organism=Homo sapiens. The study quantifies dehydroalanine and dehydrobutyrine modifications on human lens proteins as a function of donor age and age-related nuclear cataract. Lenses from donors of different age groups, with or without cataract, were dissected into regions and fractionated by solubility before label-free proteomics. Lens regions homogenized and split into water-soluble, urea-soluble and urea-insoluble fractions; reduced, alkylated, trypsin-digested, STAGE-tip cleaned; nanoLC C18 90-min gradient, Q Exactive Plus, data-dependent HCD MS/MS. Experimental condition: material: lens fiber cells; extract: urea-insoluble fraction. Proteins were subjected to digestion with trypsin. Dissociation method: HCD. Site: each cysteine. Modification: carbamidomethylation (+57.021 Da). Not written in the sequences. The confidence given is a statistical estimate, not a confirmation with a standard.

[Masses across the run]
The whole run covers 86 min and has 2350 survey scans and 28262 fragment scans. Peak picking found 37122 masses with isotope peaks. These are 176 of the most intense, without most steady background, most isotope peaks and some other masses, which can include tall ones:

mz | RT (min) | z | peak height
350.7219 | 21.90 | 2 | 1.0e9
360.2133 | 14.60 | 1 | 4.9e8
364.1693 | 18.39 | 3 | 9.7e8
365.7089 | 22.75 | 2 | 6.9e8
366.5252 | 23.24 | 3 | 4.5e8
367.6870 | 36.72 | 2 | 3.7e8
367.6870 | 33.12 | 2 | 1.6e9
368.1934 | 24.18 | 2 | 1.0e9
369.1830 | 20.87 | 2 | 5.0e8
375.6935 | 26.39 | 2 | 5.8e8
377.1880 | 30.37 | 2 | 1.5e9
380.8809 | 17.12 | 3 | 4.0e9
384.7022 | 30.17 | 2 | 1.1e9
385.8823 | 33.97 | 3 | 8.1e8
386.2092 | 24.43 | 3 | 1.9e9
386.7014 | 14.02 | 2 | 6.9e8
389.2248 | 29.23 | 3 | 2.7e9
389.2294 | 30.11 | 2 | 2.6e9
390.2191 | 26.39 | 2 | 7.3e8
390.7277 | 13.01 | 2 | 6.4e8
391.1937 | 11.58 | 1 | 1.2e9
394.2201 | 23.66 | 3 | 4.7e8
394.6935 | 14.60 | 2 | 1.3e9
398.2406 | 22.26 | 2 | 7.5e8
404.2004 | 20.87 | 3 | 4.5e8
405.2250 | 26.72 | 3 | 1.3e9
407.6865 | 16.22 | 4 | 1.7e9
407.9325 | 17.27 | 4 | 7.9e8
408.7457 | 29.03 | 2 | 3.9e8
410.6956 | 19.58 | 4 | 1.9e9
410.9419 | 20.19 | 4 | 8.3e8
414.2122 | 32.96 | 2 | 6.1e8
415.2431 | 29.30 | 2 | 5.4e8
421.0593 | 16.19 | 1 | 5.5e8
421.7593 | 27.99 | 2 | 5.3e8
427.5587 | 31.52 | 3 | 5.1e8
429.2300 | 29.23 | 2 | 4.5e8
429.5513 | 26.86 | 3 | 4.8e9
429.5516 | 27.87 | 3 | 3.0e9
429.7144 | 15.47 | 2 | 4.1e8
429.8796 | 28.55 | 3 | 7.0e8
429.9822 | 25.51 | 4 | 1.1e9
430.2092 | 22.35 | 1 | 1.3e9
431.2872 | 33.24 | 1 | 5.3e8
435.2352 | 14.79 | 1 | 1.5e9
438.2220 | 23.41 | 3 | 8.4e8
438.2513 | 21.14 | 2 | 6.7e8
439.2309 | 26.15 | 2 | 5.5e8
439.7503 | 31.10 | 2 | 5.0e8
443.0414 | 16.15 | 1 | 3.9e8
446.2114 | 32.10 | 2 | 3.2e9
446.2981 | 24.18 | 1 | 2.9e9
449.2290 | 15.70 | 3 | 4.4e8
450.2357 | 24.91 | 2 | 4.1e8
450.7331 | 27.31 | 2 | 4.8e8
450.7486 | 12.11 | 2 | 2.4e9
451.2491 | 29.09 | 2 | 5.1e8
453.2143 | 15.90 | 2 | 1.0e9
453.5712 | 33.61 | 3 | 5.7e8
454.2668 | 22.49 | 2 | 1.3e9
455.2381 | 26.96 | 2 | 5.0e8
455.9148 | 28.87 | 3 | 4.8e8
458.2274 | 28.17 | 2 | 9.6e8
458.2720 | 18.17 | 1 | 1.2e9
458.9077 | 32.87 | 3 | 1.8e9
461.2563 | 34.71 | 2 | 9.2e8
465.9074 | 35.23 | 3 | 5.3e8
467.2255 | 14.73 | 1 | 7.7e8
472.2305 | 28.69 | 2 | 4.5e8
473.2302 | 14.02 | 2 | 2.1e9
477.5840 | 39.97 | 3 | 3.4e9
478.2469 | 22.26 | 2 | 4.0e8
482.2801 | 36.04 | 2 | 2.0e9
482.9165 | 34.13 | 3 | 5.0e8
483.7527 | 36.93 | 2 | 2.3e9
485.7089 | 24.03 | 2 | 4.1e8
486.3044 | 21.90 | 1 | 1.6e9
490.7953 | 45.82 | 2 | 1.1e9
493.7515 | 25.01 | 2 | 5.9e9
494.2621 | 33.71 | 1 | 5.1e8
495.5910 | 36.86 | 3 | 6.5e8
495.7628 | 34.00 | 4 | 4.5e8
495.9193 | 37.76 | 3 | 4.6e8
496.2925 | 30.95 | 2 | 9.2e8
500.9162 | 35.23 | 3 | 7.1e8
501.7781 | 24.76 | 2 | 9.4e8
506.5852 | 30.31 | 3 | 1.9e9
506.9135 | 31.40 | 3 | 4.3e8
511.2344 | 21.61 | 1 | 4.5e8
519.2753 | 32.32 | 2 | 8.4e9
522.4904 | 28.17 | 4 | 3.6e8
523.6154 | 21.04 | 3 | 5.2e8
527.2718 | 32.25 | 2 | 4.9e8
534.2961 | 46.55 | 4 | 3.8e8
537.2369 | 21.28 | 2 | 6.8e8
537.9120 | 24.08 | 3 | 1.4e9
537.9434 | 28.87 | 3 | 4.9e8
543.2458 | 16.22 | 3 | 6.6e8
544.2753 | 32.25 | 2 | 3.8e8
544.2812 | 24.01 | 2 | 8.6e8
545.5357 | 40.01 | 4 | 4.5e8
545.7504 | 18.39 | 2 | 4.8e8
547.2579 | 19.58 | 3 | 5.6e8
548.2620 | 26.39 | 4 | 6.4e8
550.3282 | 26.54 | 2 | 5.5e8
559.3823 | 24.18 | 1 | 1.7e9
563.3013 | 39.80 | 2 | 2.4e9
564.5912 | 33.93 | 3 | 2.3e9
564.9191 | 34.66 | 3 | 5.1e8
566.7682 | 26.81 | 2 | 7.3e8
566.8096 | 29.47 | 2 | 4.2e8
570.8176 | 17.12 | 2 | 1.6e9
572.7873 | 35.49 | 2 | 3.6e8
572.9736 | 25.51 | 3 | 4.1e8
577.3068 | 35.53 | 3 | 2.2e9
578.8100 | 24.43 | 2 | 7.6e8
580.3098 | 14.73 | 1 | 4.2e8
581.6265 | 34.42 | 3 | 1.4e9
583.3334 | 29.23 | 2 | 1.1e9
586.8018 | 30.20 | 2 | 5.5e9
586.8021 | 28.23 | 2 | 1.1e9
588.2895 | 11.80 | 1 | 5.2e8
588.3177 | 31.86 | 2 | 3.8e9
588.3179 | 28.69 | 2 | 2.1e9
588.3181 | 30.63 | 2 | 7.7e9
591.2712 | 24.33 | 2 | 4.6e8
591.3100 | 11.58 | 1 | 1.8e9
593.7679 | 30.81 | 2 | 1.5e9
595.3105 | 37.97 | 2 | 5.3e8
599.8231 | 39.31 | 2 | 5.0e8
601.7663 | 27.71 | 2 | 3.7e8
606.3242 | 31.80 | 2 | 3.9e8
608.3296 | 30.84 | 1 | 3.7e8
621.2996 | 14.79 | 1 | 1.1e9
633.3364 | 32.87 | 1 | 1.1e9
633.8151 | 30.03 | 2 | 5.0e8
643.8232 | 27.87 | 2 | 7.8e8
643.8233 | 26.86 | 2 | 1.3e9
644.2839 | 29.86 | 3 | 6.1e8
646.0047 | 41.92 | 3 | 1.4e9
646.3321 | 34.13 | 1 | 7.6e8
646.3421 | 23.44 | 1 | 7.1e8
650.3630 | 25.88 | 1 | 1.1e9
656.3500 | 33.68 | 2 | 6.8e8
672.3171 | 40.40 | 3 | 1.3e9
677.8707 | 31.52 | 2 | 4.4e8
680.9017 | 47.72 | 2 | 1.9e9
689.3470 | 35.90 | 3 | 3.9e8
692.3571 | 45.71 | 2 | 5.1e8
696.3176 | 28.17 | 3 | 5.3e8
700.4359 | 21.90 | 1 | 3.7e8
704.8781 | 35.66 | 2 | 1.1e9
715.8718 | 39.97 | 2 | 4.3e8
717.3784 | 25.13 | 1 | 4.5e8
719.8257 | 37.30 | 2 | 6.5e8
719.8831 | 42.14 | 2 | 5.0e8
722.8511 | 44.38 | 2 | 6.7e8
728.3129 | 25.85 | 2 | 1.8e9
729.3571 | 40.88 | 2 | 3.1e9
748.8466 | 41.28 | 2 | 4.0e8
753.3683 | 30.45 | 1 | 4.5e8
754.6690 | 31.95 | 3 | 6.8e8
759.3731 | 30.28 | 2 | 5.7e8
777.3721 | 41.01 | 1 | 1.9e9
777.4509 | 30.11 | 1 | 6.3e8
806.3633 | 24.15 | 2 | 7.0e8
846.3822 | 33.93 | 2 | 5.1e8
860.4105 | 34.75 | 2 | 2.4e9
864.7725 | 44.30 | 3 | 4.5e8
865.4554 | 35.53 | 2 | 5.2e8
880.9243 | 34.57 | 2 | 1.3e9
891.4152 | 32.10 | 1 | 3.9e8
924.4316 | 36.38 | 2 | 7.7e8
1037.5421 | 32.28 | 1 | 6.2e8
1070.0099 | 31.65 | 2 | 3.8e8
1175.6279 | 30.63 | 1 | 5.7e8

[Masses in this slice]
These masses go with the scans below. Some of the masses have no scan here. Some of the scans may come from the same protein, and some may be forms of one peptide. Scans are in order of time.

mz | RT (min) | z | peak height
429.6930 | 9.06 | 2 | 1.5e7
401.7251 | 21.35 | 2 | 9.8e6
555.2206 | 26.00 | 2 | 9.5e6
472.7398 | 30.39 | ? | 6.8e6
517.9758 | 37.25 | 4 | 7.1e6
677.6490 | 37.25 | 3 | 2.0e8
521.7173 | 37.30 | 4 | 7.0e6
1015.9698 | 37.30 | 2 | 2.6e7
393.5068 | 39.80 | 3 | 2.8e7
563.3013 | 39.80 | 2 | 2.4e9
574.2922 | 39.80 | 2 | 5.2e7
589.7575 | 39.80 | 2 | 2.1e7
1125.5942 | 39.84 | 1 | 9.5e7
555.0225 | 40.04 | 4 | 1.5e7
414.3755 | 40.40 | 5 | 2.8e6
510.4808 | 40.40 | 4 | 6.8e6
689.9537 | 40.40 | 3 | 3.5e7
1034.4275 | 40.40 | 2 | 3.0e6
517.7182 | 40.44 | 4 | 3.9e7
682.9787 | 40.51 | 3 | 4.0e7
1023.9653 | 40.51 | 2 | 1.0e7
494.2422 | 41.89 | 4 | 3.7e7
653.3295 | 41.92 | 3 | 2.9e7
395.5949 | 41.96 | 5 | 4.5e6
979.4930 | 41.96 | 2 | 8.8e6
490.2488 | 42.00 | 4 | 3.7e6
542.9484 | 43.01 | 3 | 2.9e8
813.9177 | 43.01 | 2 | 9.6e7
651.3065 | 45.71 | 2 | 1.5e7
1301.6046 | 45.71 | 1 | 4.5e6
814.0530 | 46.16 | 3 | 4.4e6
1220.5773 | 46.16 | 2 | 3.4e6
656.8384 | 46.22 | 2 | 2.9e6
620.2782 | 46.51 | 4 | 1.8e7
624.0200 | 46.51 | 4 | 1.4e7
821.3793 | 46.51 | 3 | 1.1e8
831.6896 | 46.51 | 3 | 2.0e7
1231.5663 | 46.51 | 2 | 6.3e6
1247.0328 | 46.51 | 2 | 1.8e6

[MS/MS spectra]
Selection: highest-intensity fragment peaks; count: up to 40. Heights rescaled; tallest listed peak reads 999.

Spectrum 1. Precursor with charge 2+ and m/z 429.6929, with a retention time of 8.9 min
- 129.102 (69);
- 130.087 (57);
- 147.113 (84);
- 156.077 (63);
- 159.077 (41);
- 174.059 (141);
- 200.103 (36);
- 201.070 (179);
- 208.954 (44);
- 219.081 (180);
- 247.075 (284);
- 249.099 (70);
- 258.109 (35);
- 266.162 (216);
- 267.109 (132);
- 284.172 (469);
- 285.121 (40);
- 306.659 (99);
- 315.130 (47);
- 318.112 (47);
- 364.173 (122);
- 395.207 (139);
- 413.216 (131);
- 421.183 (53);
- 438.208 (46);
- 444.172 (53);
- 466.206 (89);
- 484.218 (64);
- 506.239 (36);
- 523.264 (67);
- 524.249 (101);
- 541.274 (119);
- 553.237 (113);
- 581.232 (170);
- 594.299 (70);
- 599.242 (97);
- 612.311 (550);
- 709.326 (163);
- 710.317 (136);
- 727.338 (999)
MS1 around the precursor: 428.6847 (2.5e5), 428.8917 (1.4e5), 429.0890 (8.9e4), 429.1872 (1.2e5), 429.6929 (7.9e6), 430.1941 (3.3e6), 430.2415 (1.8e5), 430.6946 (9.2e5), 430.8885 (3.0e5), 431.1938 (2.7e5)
Matches:
1) MDAQEHK 99%
Source protein: Beta-crystallin B1 (CRYBB1, P53674)
Fragment annotation:
ion	m/z
y1	147.113
y2	284.172
y3	413.216
y4	541.274
y5	612.311
y5++	306.659
y6	727.338
y6++	364.173
b2	247.075
b3	318.112
y1-H2O	129.102
y1-NH3	130.087
y2-H2O	266.162
y3-H2O	395.207
y4-H2O	523.264
y4-NH3	524.249
y5-H2O	594.299
y6-H2O	709.326
y6-NH3	710.317
a2	219.081
parent-NH3++	421.183
internal-AQ	200.103
internal-EH-H2O	249.099
internal-QE	258.109
internal-EH	267.109
internal-DAQ	315.130
internal-DAQE	444.172
internal-AQEH	466.206

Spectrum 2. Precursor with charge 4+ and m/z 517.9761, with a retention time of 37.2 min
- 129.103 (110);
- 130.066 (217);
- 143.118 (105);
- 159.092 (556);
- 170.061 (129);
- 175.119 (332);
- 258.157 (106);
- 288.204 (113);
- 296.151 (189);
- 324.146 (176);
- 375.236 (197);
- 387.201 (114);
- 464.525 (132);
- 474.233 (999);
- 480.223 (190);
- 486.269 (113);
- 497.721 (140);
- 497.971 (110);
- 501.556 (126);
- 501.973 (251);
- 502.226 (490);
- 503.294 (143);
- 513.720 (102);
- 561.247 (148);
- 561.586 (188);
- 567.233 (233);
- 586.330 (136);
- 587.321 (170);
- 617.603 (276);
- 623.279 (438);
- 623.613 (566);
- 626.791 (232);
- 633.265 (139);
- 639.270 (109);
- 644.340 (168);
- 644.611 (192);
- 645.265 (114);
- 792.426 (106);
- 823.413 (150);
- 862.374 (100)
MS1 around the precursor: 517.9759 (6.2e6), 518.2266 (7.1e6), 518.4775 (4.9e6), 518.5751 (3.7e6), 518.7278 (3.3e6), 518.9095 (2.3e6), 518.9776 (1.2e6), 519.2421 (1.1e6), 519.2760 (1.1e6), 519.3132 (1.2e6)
Matches:
1) HWNEWGAFQPQM(+15.99)QSLR with a calcium ion in place of two protons (+37.947 Da); the site is not settled 35%
Source protein: Beta-crystallin B1 (CRYBB1, P53674), if the peptide is right
Fragment annotation:
ion	m/z
y1	175.119
y2	288.204
y3	375.236
y4	503.294
b2	324.146
y4-NH3	486.269
y5-CH4SO	586.330
a2	296.151
parent-CH4SO++++	501.973
parent-NH3++++	513.720
W immonium	159.092
parent-CH4SO++++ 13C	502.226

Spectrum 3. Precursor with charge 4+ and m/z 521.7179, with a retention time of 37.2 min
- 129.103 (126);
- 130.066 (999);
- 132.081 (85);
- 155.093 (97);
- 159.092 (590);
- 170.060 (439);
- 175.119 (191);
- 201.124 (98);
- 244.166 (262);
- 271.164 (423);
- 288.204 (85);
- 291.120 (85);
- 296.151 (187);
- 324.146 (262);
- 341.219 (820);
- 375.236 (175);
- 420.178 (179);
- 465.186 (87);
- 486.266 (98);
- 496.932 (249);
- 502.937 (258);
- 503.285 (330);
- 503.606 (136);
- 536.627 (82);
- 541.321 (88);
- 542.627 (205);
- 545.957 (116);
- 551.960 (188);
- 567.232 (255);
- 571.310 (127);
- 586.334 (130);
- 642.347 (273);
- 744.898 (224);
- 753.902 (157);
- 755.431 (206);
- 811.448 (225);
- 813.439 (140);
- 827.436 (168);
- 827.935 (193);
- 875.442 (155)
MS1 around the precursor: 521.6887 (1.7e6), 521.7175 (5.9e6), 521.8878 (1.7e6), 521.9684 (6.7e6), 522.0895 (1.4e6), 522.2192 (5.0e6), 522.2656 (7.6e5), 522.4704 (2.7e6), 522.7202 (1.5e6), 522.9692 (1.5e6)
Matches:
1) HWNEWGAFQPQM(+15.99)QSLR, carrying an iron(III) ion in place of three protons (+52.911 Da) at an undetermined site 35%
Source protein: Beta-crystallin B1 (CRYBB1, P53674), if the peptide is right
Fragment annotation:
ion	m/z
y1	175.119
y2	288.204
y3	375.236
y7	875.442
b2	324.146
y4-NH3	486.266
y5-CH4SO	586.334
y7-CH4SO	811.448
b3-H2O	420.178
a2	296.151
W immonium	159.092

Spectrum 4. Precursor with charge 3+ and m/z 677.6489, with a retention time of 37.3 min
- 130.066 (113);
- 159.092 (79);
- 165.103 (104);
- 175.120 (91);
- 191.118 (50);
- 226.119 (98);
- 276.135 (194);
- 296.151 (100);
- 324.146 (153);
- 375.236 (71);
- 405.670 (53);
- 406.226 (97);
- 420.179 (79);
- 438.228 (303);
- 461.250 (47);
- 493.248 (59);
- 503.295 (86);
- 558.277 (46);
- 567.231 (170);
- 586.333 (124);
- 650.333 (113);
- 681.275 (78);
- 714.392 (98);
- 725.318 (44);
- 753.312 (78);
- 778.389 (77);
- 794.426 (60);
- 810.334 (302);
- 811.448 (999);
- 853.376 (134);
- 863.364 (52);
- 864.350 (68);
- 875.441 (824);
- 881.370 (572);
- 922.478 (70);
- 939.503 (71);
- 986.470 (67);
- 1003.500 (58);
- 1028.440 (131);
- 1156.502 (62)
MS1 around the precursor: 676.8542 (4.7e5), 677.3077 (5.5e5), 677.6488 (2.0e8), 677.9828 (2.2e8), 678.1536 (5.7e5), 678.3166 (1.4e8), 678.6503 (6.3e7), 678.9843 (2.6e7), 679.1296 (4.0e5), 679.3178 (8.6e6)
Matches:
1) HWNEWGAFQPQM(+15.99)QSLR 99%
Source protein: Beta-crystallin B1 (CRYBB1, P53674)
Fragment annotation:
ion	m/z
y1	175.120
y3	375.236
y4	503.295
y5	650.333
y6	778.389
y7	875.441
y7++	438.228
y8	1003.500
b2	324.146
b4	567.231
b5	753.312
b6	810.334
b6++	405.670
b7	881.370
b8	1028.440
b9	1156.502
y5-CH4SO	586.333
y6-CH4SO	714.392
y7-CH4SO	811.448
y7-CH4SO++	406.226
y8-CH4SO	939.503
y8-NH3	986.470
y8-H2O++	493.248
b3-H2O	420.179
b7-H2O	863.364
b7-NH3	864.350
a2	296.151
a5	725.318
a7	853.376
internal-QP	226.119
internal-FQ	276.135
W immonium	159.092

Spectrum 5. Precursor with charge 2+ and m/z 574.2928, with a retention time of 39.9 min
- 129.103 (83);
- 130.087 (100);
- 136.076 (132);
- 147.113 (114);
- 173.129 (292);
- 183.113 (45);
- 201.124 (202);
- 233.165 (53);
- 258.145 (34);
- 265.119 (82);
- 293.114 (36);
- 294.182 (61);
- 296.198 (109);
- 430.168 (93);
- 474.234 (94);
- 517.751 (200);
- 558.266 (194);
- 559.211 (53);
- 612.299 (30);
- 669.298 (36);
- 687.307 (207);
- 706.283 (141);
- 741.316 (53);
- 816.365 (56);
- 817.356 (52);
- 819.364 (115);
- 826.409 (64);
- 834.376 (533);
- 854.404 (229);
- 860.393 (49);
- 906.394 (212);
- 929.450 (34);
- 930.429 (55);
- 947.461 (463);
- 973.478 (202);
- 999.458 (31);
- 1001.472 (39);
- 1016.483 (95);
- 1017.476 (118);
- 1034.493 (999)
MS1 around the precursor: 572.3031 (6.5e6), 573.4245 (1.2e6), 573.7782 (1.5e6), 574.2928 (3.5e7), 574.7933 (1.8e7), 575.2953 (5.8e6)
Matches:
1) ISLFEGANFK plus a sodium ion in place of a proton (+21.982 Da), site not determined 90%
Source protein: Beta-crystallin B1 (CRYBB1, P53674)
Fragment annotation:
ion	m/z
y1	147.113
y2	294.182
y6	687.307
y7	834.376
y8	947.461
y8++	474.234
y9	1034.493
y9++	517.751
b2	201.124
b5	612.299
b8	854.404
b9	1001.472
y1-H2O	129.103
y1-NH3	130.087
y6-H2O	669.298
y7-H2O	816.365
y7-NH3	817.356
y8-H2O	929.450
y8-NH3	930.429
y9-H2O	1016.483
b2-H2O	183.113
b3-H2O	296.198
a2	173.129
a8	826.409
a9	973.478

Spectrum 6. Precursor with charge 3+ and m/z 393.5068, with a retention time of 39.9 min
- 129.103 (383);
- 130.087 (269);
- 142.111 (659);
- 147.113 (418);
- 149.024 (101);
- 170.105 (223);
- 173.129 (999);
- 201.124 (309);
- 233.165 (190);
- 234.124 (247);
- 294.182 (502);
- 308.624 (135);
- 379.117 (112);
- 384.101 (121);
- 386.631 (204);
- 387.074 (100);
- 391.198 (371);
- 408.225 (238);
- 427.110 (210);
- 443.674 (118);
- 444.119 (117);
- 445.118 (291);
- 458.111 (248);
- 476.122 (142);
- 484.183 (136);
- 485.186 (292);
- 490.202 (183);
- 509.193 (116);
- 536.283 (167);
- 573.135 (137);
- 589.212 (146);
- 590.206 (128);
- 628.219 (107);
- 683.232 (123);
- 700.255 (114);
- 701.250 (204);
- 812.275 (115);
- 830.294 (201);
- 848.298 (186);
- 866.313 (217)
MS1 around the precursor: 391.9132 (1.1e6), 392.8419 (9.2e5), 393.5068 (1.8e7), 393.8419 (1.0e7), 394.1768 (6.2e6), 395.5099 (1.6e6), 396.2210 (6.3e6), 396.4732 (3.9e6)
Against scan 5, the neutral mass is about 30.93 Da heavier. Shared peaks include that scan's b2, y1 and y2.
Matches:
1) ISLFEGANFK + an iron(III) ion in place of three protons (+52.911 Da) (site open) 90%
Source protein: Beta-crystallin B1 (CRYBB1, P53674)
Fragment annotation:
ion	m/z
y1	147.113
y2	294.182
y3	408.225
y5	536.283
b2	201.124
b6	700.255
y1-H2O	129.103
y1-NH3	130.087
y3-NH3	391.198
a2	173.129

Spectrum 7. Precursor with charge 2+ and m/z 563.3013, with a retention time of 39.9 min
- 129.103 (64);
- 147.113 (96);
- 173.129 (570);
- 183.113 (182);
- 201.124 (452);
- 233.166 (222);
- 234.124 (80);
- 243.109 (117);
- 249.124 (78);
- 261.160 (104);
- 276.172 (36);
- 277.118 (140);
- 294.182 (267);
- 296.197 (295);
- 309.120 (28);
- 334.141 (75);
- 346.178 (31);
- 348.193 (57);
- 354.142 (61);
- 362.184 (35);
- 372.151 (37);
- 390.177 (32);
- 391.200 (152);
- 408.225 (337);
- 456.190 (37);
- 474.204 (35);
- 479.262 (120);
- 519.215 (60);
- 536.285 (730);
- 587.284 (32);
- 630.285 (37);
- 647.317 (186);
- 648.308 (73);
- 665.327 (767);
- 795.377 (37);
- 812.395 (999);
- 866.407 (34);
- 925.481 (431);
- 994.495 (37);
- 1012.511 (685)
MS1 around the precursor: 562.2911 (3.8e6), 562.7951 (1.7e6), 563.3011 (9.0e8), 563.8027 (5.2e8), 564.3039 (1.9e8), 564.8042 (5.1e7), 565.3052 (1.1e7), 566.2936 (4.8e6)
Compared with scan 5, this peptide measures about 21.98 Da lighter. Recurring here: scan 5's b2, y1 and y2. Moved by the same mass: scan 5's y6 to 665.327, y7 to 812.395, y8 to 925.481, y9 to 1012.511.
Matches:
1) ISLFEGANFK 99%
Source protein: Beta-crystallin B1 (CRYBB1, P53674)
Fragment annotation:
ion	m/z
y1	147.113
y2	294.182
y3	408.225
y4	479.262
y5	536.285
y6	665.327
y7	812.395
y8	925.481
y9	1012.511
b2	201.124
y1-H2O	129.103
y2-H2O	276.172
y3-NH3	391.200
y6-H2O	647.317
y7-NH3	795.377
y9-H2O	994.495
b2-H2O	183.113
b3-H2O	296.197
a2	173.129
internal-LF-CO	233.166
internal-GAN	243.109
internal-FE-CO	249.124
internal-LF	261.160
internal-FE	277.118
internal-FEG	334.141
internal-SLF	348.193
internal-EGAN	372.151
internal-GANF	390.177

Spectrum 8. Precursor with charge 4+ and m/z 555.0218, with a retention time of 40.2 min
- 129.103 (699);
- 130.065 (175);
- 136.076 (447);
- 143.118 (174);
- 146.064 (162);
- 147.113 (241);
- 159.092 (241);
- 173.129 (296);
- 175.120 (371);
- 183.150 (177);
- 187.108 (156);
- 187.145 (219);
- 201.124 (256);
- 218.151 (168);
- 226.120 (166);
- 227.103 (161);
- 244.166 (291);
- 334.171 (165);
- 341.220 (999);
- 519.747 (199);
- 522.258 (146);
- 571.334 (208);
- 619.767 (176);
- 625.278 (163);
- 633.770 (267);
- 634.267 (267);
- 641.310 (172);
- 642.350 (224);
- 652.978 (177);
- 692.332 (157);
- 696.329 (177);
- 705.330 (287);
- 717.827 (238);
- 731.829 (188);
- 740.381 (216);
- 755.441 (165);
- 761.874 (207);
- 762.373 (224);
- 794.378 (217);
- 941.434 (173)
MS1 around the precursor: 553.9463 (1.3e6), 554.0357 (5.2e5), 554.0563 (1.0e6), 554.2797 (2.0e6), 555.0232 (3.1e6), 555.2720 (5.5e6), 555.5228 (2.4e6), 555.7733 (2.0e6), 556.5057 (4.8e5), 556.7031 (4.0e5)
Matches:
1) DKQWHLEGSFPVLATEPPK plus a calcium ion in place of two protons (+37.947 Da), site not determined 40%
Source protein: Beta-crystallin B1 (CRYBB1, P53674), if the peptide is right
Fragment annotation:
ion	m/z
y1	147.113
y2	244.166
y3	341.220
y6	642.350
y7	755.441
y13++	705.330
y14++	761.874
b10++	633.770
b12++	731.829
y1-H2O	129.103
y13-H2O++	696.329
b2-H2O	226.120
b2-NH3	227.103
W immonium	159.092
b10++ 13C	634.267
y14++ 13C	762.373

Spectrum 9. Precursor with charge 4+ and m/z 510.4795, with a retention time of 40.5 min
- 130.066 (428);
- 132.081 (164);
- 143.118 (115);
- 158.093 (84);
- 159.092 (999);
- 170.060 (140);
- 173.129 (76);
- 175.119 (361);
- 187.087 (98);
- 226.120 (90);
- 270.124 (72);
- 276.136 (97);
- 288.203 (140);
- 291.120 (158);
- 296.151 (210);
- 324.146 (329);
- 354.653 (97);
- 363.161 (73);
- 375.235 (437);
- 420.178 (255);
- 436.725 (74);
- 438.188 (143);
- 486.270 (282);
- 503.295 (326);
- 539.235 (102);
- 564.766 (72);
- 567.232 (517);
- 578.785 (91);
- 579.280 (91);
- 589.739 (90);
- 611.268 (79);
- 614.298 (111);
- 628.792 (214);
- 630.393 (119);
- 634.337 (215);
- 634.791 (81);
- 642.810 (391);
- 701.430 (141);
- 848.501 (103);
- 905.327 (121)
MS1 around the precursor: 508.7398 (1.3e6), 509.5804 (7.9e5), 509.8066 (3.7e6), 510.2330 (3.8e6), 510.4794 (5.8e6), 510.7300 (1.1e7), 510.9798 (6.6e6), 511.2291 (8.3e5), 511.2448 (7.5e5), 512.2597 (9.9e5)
Against scan 4, this peptide measures about 7.96 Da heavier. Recurring here: scan 4's b2, y1, y3 and y4.
Matches:
1) HWNEWGAFQPQMQSLR with an aluminium ion in place of three protons (+23.958 Da) (unlocalised) 90%
Source protein: Beta-crystallin B1 (CRYBB1, P53674)
Fragment annotation:
ion	m/z
y1	175.119
y2	288.203
y3	375.235
y4	503.295
y5	634.337
b2	324.146
b3	438.188
b7	905.327
y1-NH3	158.093
y4-NH3	486.270
b3-H2O	420.178
a2	296.151
internal-QP	226.120
internal-FQ	276.136
W immonium	159.092

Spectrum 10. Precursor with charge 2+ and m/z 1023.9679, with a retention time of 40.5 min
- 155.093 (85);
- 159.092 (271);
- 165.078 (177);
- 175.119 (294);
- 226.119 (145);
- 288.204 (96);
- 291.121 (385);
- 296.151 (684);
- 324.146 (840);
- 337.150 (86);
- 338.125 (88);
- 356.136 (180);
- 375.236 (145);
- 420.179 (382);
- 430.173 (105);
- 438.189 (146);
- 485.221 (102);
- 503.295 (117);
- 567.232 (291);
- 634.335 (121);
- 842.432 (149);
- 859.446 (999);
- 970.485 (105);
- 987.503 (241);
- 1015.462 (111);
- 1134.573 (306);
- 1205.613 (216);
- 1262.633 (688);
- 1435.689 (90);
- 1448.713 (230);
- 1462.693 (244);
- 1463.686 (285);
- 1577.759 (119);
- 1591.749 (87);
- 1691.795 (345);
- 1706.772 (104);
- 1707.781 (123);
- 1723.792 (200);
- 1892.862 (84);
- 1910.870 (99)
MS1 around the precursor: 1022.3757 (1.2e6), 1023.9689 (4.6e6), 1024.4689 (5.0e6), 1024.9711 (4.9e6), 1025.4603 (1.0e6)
Relative to scan 9, this peptide measures about 8.03 Da heavier. The peaks in common include that scan's b2, b3, y1, y2, y3, y4 and y5.
Matches:
1) HWNEW(+31.99)GAFQPQMQSLR 85%
Source protein: Beta-crystallin B1 (CRYBB1, P53674)
Fragment annotation:
ion	m/z
y1	175.119
y2	288.204
y3	375.236
y4	503.295
y5	634.335
y7	859.446
y8	987.503
y9	1134.573
y10	1205.613
y11	1262.633
y14	1723.792
b2	324.146
b3	438.189
b4	567.232
y8-NH3	970.485
y12-H2O	1462.693
y12-NH3	1463.686
y14-NH3	1706.772
b3-H2O	420.179
a2	296.151
parent-NH3++	1015.462
internal-QP	226.119
internal-WNE	430.173
internal-QPQM	485.221
W immonium	159.092
y14-NH3 13C	1707.781

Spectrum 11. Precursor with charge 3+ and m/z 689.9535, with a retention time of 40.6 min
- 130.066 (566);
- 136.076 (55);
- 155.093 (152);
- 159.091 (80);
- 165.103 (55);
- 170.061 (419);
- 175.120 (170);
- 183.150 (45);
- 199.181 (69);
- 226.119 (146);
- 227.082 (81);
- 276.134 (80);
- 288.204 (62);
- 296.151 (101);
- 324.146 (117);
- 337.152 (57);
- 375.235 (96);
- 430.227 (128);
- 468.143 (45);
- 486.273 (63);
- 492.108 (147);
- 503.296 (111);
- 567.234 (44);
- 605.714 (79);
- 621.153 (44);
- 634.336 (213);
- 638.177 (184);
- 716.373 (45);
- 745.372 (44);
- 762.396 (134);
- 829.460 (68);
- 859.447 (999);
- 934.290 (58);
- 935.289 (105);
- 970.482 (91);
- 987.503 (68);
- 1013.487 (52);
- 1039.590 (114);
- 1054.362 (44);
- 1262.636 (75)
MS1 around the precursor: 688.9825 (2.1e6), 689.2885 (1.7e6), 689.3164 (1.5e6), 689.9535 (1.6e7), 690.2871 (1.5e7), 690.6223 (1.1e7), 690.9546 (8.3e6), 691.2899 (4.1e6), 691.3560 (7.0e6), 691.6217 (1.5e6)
Against scan 10, this peptide measures about 20.92 Da heavier. The peaks in common include scan 10's y1, y2, y3, y4, y5, y7, y8 and y11.
Matches:
1) HWNEWGAFQPQMQSLR + an iron(III) ion in place of three protons (+52.911 Da) (site open) 90%
Source protein: Beta-crystallin B1 (CRYBB1, P53674)
Fragment annotation:
ion	m/z
y1	175.120
y2	288.204
y3	375.235
y4	503.296
y5	634.336
y6	762.396
y7	859.447
y7++	430.227
y8	987.503
y11	1262.636
b2	324.146
b7	934.290
y4-NH3	486.273
y6-NH3	745.372
y8-NH3	970.482
a2	296.151
internal-QP	226.119
internal-FQ	276.134
W immonium	159.091

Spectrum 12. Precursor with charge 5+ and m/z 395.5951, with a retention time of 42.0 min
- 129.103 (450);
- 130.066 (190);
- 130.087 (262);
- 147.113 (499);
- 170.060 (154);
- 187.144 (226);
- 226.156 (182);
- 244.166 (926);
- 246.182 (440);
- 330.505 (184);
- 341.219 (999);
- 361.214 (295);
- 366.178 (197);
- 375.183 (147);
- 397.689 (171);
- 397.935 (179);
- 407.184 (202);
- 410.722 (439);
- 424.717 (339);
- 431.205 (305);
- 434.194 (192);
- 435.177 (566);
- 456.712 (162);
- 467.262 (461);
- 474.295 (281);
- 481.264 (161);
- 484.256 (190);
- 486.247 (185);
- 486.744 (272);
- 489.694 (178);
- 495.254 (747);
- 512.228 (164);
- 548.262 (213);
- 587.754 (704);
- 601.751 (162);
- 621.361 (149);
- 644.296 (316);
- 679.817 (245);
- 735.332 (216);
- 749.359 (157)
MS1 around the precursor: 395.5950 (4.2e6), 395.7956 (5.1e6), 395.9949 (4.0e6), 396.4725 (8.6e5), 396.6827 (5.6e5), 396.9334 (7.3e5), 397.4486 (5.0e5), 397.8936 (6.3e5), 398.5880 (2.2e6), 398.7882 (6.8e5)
Matches:
1) QWHLEGSFPVLATEPPK and a calcium ion in place of two protons (+37.947 Da), position not fixed by the fragments 40%
Source protein: Beta-crystallin B1 (CRYBB1, P53674), if the peptide is right
Fragment annotation:
ion	m/z
y1	147.113
y2	244.166
y3	341.219
y9++	495.254
y1-H2O	129.103
y1-NH3	130.087
y2-H2O	226.156
y9-H2O++	486.247
y9-NH3++	486.744
b3-H2O	434.194
b3-NH3	435.177
b4-NH3	548.262

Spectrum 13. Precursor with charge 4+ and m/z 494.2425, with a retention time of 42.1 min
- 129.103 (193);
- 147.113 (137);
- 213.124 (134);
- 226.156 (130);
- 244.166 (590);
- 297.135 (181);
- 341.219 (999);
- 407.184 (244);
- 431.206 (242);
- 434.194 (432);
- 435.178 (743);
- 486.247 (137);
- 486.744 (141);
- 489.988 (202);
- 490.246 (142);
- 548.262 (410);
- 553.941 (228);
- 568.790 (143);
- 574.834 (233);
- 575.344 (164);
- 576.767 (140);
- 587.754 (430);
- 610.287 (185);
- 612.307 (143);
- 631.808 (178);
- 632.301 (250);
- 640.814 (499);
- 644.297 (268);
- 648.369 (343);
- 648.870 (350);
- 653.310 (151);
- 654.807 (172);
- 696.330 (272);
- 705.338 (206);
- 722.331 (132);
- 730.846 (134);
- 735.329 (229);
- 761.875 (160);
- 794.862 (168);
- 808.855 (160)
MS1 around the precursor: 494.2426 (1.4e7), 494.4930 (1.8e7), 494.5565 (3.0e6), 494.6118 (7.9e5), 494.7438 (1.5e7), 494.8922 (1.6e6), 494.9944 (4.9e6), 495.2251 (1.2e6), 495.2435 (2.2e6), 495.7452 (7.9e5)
Matches: unassigned

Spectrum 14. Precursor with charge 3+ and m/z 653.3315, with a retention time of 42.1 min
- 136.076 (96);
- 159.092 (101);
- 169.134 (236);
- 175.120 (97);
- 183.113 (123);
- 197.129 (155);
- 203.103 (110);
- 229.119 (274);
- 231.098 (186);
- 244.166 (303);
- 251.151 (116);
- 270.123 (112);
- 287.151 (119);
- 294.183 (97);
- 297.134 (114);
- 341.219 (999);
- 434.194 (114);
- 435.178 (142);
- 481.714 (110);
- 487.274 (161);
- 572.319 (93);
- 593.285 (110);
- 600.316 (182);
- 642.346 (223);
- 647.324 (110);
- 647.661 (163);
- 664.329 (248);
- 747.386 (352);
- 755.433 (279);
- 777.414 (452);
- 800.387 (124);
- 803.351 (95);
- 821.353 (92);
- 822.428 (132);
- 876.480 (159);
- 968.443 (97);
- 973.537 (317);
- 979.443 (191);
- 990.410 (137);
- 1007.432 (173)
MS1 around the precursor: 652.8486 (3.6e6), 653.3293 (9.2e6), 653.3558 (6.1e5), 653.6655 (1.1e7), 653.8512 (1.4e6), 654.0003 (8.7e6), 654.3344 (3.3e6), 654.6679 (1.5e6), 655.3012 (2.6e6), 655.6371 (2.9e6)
Matches:
1) QWHLEGSFPVLATEPPK + a sodium ion in place of a proton (+21.982 Da) (site open) 90%
Source protein: Beta-crystallin B1 (CRYBB1, P53674)
Fragment annotation:
ion	m/z
y2	244.166
y3	341.219
y5	593.285
y6	664.329
y7	777.414
y8	876.480
y9	973.537
y9++	487.274
y15++	822.428
b2-H2O	297.134
b3-H2O	434.194
b3-NH3	435.178
b7-NH3	821.353
b14-H2O++	800.387
a2	287.151
parent-H2O+++	647.324
parent-NH3+++	647.661
internal-PV-CO	169.134
internal-PV	197.129
internal-HL	251.151
W immonium	159.092

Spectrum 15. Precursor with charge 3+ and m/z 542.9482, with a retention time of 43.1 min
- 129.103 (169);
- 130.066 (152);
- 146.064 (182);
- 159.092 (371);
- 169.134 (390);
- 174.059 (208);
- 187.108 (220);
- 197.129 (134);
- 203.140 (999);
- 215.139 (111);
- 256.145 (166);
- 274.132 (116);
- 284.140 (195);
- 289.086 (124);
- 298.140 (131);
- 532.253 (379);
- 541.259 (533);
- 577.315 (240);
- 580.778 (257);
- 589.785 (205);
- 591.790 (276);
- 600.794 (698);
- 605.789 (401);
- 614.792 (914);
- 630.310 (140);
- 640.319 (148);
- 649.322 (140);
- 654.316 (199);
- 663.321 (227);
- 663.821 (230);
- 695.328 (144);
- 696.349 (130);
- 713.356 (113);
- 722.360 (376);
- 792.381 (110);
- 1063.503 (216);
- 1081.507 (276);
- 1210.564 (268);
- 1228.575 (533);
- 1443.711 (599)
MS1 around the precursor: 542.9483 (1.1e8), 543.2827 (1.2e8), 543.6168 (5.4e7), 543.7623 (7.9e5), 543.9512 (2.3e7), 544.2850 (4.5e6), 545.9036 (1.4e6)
Matches:
1) DKQWHLEGSFPVLA 90%
Source protein: Beta-crystallin B1 (CRYBB1, P53674)
Fragment annotation:
ion	m/z
y2	203.140
b5	695.328
b9	1081.507
b9++	541.259
b10	1228.575
b10++	614.792
b11++	663.321
b9-H2O	1063.503
b9-H2O++	532.253
b10-H2O	1210.564
b10-H2O++	605.789
b11-H2O++	654.316
internal-PV-CO	169.134
internal-PV	197.129
W immonium	159.092
b11++ 13C	663.821

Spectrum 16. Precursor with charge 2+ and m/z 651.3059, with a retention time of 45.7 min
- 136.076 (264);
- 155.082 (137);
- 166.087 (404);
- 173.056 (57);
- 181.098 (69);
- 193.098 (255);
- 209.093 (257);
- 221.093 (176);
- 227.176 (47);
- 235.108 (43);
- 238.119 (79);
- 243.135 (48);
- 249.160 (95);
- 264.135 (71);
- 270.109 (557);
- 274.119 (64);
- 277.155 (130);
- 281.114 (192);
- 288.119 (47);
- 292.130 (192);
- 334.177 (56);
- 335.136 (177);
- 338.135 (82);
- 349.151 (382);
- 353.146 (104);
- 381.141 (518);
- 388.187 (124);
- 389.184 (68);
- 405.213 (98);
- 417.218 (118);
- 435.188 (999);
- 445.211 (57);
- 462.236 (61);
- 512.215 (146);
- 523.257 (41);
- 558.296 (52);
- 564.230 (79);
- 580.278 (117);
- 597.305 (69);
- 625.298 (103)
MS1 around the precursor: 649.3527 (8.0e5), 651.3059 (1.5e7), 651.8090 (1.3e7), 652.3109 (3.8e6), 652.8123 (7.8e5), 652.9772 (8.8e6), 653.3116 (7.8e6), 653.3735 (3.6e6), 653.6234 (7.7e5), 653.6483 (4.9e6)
Matches:
1) GYQYLLEPGDF 99%
Source protein: Beta-crystallin B1 (CRYBB1, P53674)
Fragment annotation:
ion	m/z
y1	166.087
y2	281.114
y3	338.135
y4	435.188
y5	564.230
b2	221.093
b3	349.151
b4	512.215
b5	625.298
a2	193.098
a5	597.305
internal-PG	155.082
internal-GD	173.056
internal-LL	227.176
internal-LE	243.135
internal-YL-CO	249.160
internal-YQ-CO	264.135
internal-PGD	270.109
internal-YL	277.155
internal-YQ	292.130
internal-QYL	405.213
Y immonium	136.076

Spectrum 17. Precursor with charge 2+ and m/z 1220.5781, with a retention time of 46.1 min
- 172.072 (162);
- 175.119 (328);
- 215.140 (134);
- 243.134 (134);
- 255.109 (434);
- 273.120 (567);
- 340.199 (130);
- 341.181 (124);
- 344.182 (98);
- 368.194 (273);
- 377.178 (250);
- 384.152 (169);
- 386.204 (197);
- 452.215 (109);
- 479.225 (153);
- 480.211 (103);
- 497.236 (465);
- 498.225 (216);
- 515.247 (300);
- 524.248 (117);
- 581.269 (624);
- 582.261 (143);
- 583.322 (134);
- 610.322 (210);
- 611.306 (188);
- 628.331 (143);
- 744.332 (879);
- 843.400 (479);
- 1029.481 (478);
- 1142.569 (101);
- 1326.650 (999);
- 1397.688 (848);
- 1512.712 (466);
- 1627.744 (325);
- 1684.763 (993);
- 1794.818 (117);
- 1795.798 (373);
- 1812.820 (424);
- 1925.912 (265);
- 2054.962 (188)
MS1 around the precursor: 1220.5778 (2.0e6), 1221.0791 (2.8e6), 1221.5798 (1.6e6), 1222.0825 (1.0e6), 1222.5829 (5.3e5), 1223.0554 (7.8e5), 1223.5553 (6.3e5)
Matches:
1) GNTIEIQGDDAPSLWVYGFSDR 99%
Source protein: Beta-crystallin B1 (CRYBB1, P53674)
Fragment annotation:
ion	m/z
y1	175.119
y3	377.178
y4	524.248
y5	581.269
y6	744.332
y7	843.400
y8	1029.481
y9	1142.569
y11	1326.650
y12	1397.688
y13	1512.712
y14	1627.744
y15	1684.763
y16	1812.820
y17	1925.912
y18	2054.962
b2	172.072
b3	273.120
b4	386.204
b5	515.247
b6	628.331
y16-H2O	1794.818
y16-NH3	1795.798
b3-H2O	255.109
b4-H2O	368.194
b5-H2O	497.236
b5-NH3	498.225
b6-H2O	610.322
b6-NH3	611.306
internal-TI	215.140
internal-IE	243.134
internal-TIE	344.182
internal-PSLWV	583.322

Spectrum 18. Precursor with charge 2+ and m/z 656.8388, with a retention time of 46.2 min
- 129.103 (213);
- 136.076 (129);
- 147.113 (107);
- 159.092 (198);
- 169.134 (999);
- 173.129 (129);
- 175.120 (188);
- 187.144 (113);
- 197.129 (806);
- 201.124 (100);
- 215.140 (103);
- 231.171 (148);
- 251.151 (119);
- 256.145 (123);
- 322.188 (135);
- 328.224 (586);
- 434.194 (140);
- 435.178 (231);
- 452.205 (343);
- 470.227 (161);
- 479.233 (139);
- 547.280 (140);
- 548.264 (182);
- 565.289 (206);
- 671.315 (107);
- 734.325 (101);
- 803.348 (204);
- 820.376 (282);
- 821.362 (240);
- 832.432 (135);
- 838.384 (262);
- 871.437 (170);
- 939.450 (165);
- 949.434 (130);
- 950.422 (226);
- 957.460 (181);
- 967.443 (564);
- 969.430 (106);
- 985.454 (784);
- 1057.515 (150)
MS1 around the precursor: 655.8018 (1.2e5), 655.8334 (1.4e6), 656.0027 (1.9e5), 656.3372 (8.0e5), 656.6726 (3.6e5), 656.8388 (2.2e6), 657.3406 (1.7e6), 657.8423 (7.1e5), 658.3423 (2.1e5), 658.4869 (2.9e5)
Matches:
1) QWHLEGSFPVL 99%
Source protein: Beta-crystallin B1 (CRYBB1, P53674)
Fragment annotation:
ion	m/z
y2	231.171
y3	328.224
b3	452.205
b4	565.289
b7	838.384
b8	985.454
b3-H2O	434.194
b3-NH3	435.178
b4-H2O	547.280
b4-NH3	548.264
b6-NH3	734.325
b7-H2O	820.376
b7-NH3	821.362
b8-H2O	967.443
a8	957.460
internal-PV-CO	169.134
internal-PV	197.129
internal-HL	251.151
W immonium	159.092

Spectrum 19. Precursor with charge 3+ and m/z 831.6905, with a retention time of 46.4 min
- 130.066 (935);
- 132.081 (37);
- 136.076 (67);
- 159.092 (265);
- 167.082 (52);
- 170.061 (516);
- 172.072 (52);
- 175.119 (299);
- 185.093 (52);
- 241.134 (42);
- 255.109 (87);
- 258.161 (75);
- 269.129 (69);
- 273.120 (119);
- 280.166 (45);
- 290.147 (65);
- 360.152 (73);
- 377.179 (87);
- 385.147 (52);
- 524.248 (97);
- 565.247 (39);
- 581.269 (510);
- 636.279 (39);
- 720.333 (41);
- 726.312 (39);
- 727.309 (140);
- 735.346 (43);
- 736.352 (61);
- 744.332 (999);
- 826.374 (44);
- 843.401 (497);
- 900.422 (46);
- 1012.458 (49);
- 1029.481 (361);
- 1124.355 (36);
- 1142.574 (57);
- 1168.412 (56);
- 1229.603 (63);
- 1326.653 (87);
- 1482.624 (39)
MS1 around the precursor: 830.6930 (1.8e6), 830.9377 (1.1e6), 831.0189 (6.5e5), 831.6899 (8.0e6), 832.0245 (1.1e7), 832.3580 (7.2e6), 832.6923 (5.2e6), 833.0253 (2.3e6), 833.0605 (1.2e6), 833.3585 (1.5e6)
Compared with scan 17, the neutral mass is about 52.91 Da heavier. The peaks in common include scan 17's y3, y4, y5, y6, y7, y8, y9 and y11.
Matches:
1) GNTIEIQGDDAPSLWVYGFSDR + an iron(III) ion in place of three protons (+52.911 Da) (site open) 90%
Source protein: Beta-crystallin B1 (CRYBB1, P53674)
Fragment annotation:
ion	m/z
y1	175.119
y2	290.147
y3	377.179
y4	524.248
y5	581.269
y6	744.332
y7	843.401
y8	1029.481
y9	1142.574
y10	1229.603
y11	1326.653
b2	172.072
b3	273.120
y3-NH3	360.152
y6-NH3	727.309
y7-NH3	826.374
y8-NH3	1012.458
b3-H2O	255.109
internal-PS-H2O	167.082
internal-PS	185.093
Y immonium	136.076
W immonium	159.092

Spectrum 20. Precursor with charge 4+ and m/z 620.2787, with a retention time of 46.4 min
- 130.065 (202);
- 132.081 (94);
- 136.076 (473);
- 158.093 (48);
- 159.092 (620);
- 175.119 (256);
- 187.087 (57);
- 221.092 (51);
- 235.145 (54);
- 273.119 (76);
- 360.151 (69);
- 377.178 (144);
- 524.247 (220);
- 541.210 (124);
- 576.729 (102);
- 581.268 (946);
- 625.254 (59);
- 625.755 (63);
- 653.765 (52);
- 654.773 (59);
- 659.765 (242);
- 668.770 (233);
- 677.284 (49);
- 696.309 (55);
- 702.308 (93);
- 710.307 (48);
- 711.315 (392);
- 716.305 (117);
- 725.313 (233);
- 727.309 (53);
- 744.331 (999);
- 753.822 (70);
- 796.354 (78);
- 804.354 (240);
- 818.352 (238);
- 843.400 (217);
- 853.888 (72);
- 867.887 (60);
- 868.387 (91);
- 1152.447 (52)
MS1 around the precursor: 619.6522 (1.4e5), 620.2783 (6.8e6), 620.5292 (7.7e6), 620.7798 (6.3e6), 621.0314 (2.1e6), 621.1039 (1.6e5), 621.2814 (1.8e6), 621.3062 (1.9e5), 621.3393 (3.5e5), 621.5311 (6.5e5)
Matches:
1) GNTIEIQGDDAPSLWVYGFSDR, carrying a calcium ion in place of two protons (+37.947 Da) at an undetermined site 40%
Source protein: Beta-crystallin B1 (CRYBB1, P53674), if the peptide is right
Fragment annotation:
ion	m/z
y1	175.119
y3	377.178
y4	524.247
y5	581.268
y6	744.331
y7	843.400
b3	273.119
b11	1152.447
y1-NH3	158.093
y3-NH3	360.151
y6-NH3	727.309
internal-YG	221.092
Y immonium	136.076
W immonium	159.092

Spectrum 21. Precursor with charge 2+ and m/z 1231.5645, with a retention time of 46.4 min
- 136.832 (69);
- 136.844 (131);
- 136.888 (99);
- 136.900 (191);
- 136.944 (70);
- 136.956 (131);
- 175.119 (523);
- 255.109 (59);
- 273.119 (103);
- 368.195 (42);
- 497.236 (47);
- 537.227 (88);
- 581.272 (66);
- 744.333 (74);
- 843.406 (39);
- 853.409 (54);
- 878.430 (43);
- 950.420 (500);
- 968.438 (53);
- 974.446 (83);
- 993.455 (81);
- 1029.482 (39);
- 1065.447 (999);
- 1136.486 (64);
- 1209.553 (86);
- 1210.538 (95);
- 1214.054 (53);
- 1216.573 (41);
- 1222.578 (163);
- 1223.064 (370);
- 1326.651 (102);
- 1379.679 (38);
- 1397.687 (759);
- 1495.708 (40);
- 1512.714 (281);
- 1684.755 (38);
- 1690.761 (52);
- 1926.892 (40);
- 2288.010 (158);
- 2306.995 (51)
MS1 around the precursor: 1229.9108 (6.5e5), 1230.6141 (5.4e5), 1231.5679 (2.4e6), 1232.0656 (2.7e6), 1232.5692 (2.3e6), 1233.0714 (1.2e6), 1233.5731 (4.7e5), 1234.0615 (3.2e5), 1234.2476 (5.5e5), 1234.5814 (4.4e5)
Against scan 17, this peptide measures about 21.97 Da heavier. The peaks in common include scan 17's y5, y6, y7, y8, y11, y12, y13 and y15. Shifted by that mass: scan 17's b5 to 537.227.
Matches:
1) GNTIEIQGDDAPSLWVYGFSDR and a sodium ion in place of a proton (+21.982 Da), position not fixed by the fragments 90%
Source protein: Beta-crystallin B1 (CRYBB1, P53674)
Fragment annotation:
ion	m/z
y1	175.119
y5	581.272
y6	744.333
y7	843.406
y8	1029.482
y11	1326.651
y12	1397.687
y13	1512.714
y15	1684.755
b3	273.119
b5	537.227
b9	950.420
b10	1065.447
b11	1136.486
b21	2288.010
y12-H2O	1379.679
b3-H2O	255.109
b4-H2O	368.195
parent-NH3++	1223.064

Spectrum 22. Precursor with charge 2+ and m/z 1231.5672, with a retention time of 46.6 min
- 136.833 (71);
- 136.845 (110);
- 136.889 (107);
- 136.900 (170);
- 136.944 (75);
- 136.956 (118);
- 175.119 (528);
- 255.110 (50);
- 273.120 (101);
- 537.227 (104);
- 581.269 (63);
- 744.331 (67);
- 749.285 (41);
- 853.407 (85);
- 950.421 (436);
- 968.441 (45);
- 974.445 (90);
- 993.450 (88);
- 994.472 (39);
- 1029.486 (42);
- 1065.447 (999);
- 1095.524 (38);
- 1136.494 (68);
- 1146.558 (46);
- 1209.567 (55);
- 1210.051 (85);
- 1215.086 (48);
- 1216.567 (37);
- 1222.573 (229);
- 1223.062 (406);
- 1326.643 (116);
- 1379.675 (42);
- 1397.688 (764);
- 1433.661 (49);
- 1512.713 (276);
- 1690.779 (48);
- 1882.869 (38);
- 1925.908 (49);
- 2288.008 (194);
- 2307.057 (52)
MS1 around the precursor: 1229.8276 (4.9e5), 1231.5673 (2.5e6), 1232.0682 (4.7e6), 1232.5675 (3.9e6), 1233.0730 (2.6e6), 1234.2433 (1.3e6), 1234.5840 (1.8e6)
Matches:
1) GNTIEIQGDDAPSLWVYGFSDR with a sodium ion in place of a proton (+21.982 Da); the site is not settled 40%
Source protein: Beta-crystallin B1 (CRYBB1, P53674), if the peptide is right
Fragment annotation:
ion	m/z
y1	175.119
y5	581.269
y6	744.331
y8	1029.486
y11	1326.643
y12	1397.688
y13	1512.713
y17	1925.908
y19++	1095.524
b3	273.120
b5	537.227
b9	950.421
b10	1065.447
b11	1136.494
b14	1433.661
b21	2288.008
y12-H2O	1379.675
b3-H2O	255.110
parent-H2O++	1222.573
parent-NH3++	1223.062

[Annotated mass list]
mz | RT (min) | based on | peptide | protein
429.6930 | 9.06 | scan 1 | MDAQEHK | CRYBB1
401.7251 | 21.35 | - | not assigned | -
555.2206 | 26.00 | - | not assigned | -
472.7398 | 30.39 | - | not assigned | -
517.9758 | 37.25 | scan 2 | HWNEWGAFQPQM(+15.99)QSLR and a calcium ion in place of two protons (+37.947 Da), position not fixed by the fragments (only a guess) | CRYBB1, if the peptide is right
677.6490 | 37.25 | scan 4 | HWNEWGAFQPQM(+15.99)QSLR | CRYBB1
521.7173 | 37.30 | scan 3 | HWNEWGAFQPQM(+15.99)QSLR with an iron(III) ion in place of three protons (+52.911 Da); the site is not settled (only a guess) | CRYBB1, if the peptide is right
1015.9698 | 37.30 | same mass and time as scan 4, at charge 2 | HWNEWGAFQPQM(+15.99)QSLR | CRYBB1
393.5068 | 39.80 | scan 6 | ISLFEGANFK, carrying an iron(III) ion in place of three protons (+52.911 Da) at an undetermined site | CRYBB1
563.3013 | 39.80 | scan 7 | ISLFEGANFK | CRYBB1
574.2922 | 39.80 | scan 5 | ISLFEGANFK and a sodium ion in place of a proton (+21.982 Da), position not fixed by the fragments | CRYBB1
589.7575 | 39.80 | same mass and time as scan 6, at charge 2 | ISLFEGANFK plus an iron(III) ion in place of three protons (+52.911 Da), site not determined | CRYBB1
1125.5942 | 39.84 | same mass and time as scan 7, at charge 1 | ISLFEGANFK | CRYBB1
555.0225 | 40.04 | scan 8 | DKQWHLEGSFPVLATEPPK, carrying a calcium ion in place of two protons (+37.947 Da) at an undetermined site (only a guess) | CRYBB1, if the peptide is right
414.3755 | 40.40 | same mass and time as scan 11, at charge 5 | HWNEWGAFQPQMQSLR and an iron(III) ion in place of three protons (+52.911 Da), position not fixed by the fragments | CRYBB1
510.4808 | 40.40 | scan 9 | HWNEWGAFQPQMQSLR + an aluminium ion in place of three protons (+23.958 Da) (site open) | CRYBB1
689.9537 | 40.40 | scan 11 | HWNEWGAFQPQMQSLR with an iron(III) ion in place of three protons (+52.911 Da) (unlocalised) | CRYBB1
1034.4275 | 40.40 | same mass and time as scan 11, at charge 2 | HWNEWGAFQPQMQSLR with an iron(III) ion in place of three protons (+52.911 Da) (unlocalised) | CRYBB1
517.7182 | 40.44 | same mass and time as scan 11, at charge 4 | HWNEWGAFQPQMQSLR plus an iron(III) ion in place of three protons (+52.911 Da), site not determined | CRYBB1
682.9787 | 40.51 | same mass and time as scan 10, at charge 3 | HWNEW(+31.99)GAFQPQMQSLR | CRYBB1
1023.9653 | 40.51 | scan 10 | HWNEW(+31.99)GAFQPQMQSLR | CRYBB1
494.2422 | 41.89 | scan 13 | not assigned | -
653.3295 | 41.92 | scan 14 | QWHLEGSFPVLATEPPK and a sodium ion in place of a proton (+21.982 Da), position not fixed by the fragments | CRYBB1
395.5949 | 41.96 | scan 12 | QWHLEGSFPVLATEPPK, carrying a calcium ion in place of two protons (+37.947 Da) at an undetermined site (only a guess) | CRYBB1, if the peptide is right
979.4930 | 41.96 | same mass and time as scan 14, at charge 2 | QWHLEGSFPVLATEPPK, carrying a sodium ion in place of a proton (+21.982 Da) at an undetermined site | CRYBB1
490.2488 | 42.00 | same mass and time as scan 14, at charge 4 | QWHLEGSFPVLATEPPK and a sodium ion in place of a proton (+21.982 Da), position not fixed by the fragments | CRYBB1
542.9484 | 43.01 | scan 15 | DKQWHLEGSFPVLA | CRYBB1
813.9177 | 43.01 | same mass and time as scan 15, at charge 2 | DKQWHLEGSFPVLA | CRYBB1
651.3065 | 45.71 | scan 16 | GYQYLLEPGDF | CRYBB1
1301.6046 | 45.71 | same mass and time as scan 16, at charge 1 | GYQYLLEPGDF | CRYBB1
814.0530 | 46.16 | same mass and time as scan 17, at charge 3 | GNTIEIQGDDAPSLWVYGFSDR | CRYBB1
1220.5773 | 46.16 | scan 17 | GNTIEIQGDDAPSLWVYGFSDR | CRYBB1
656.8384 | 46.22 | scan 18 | QWHLEGSFPVL | CRYBB1
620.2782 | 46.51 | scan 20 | GNTIEIQGDDAPSLWVYGFSDR plus a calcium ion in place of two protons (+37.947 Da), site not determined (only a guess) | CRYBB1, if the peptide is right
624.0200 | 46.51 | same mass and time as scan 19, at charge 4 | GNTIEIQGDDAPSLWVYGFSDR with an iron(III) ion in place of three protons (+52.911 Da) (unlocalised) | CRYBB1
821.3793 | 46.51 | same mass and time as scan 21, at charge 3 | GNTIEIQGDDAPSLWVYGFSDR and a sodium ion in place of a proton (+21.982 Da), position not fixed by the fragments | CRYBB1
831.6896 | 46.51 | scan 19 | GNTIEIQGDDAPSLWVYGFSDR with an iron(III) ion in place of three protons (+52.911 Da) (unlocalised) | CRYBB1
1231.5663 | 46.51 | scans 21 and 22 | GNTIEIQGDDAPSLWVYGFSDR plus a sodium ion in place of a proton (+21.982 Da), site not determined | CRYBB1
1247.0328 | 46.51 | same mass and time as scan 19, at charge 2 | GNTIEIQGDDAPSLWVYGFSDR with an iron(III) ion in place of three protons (+52.911 Da); the site is not settled | CRYBB1

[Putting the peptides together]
- Scans 1, 4, 5, 6, 7, 9, 10, 11, 14, 15, 16, 17, 18, 19 and 21: 8 peptides of Beta-crystallin B1 (CRYBB1, P53674). These scans cover residues 144-182, 203-213, 215-230 and 234-252 of its 252 residues. Scans 2, 3, 8, 12, 20 and 22 may belong here too.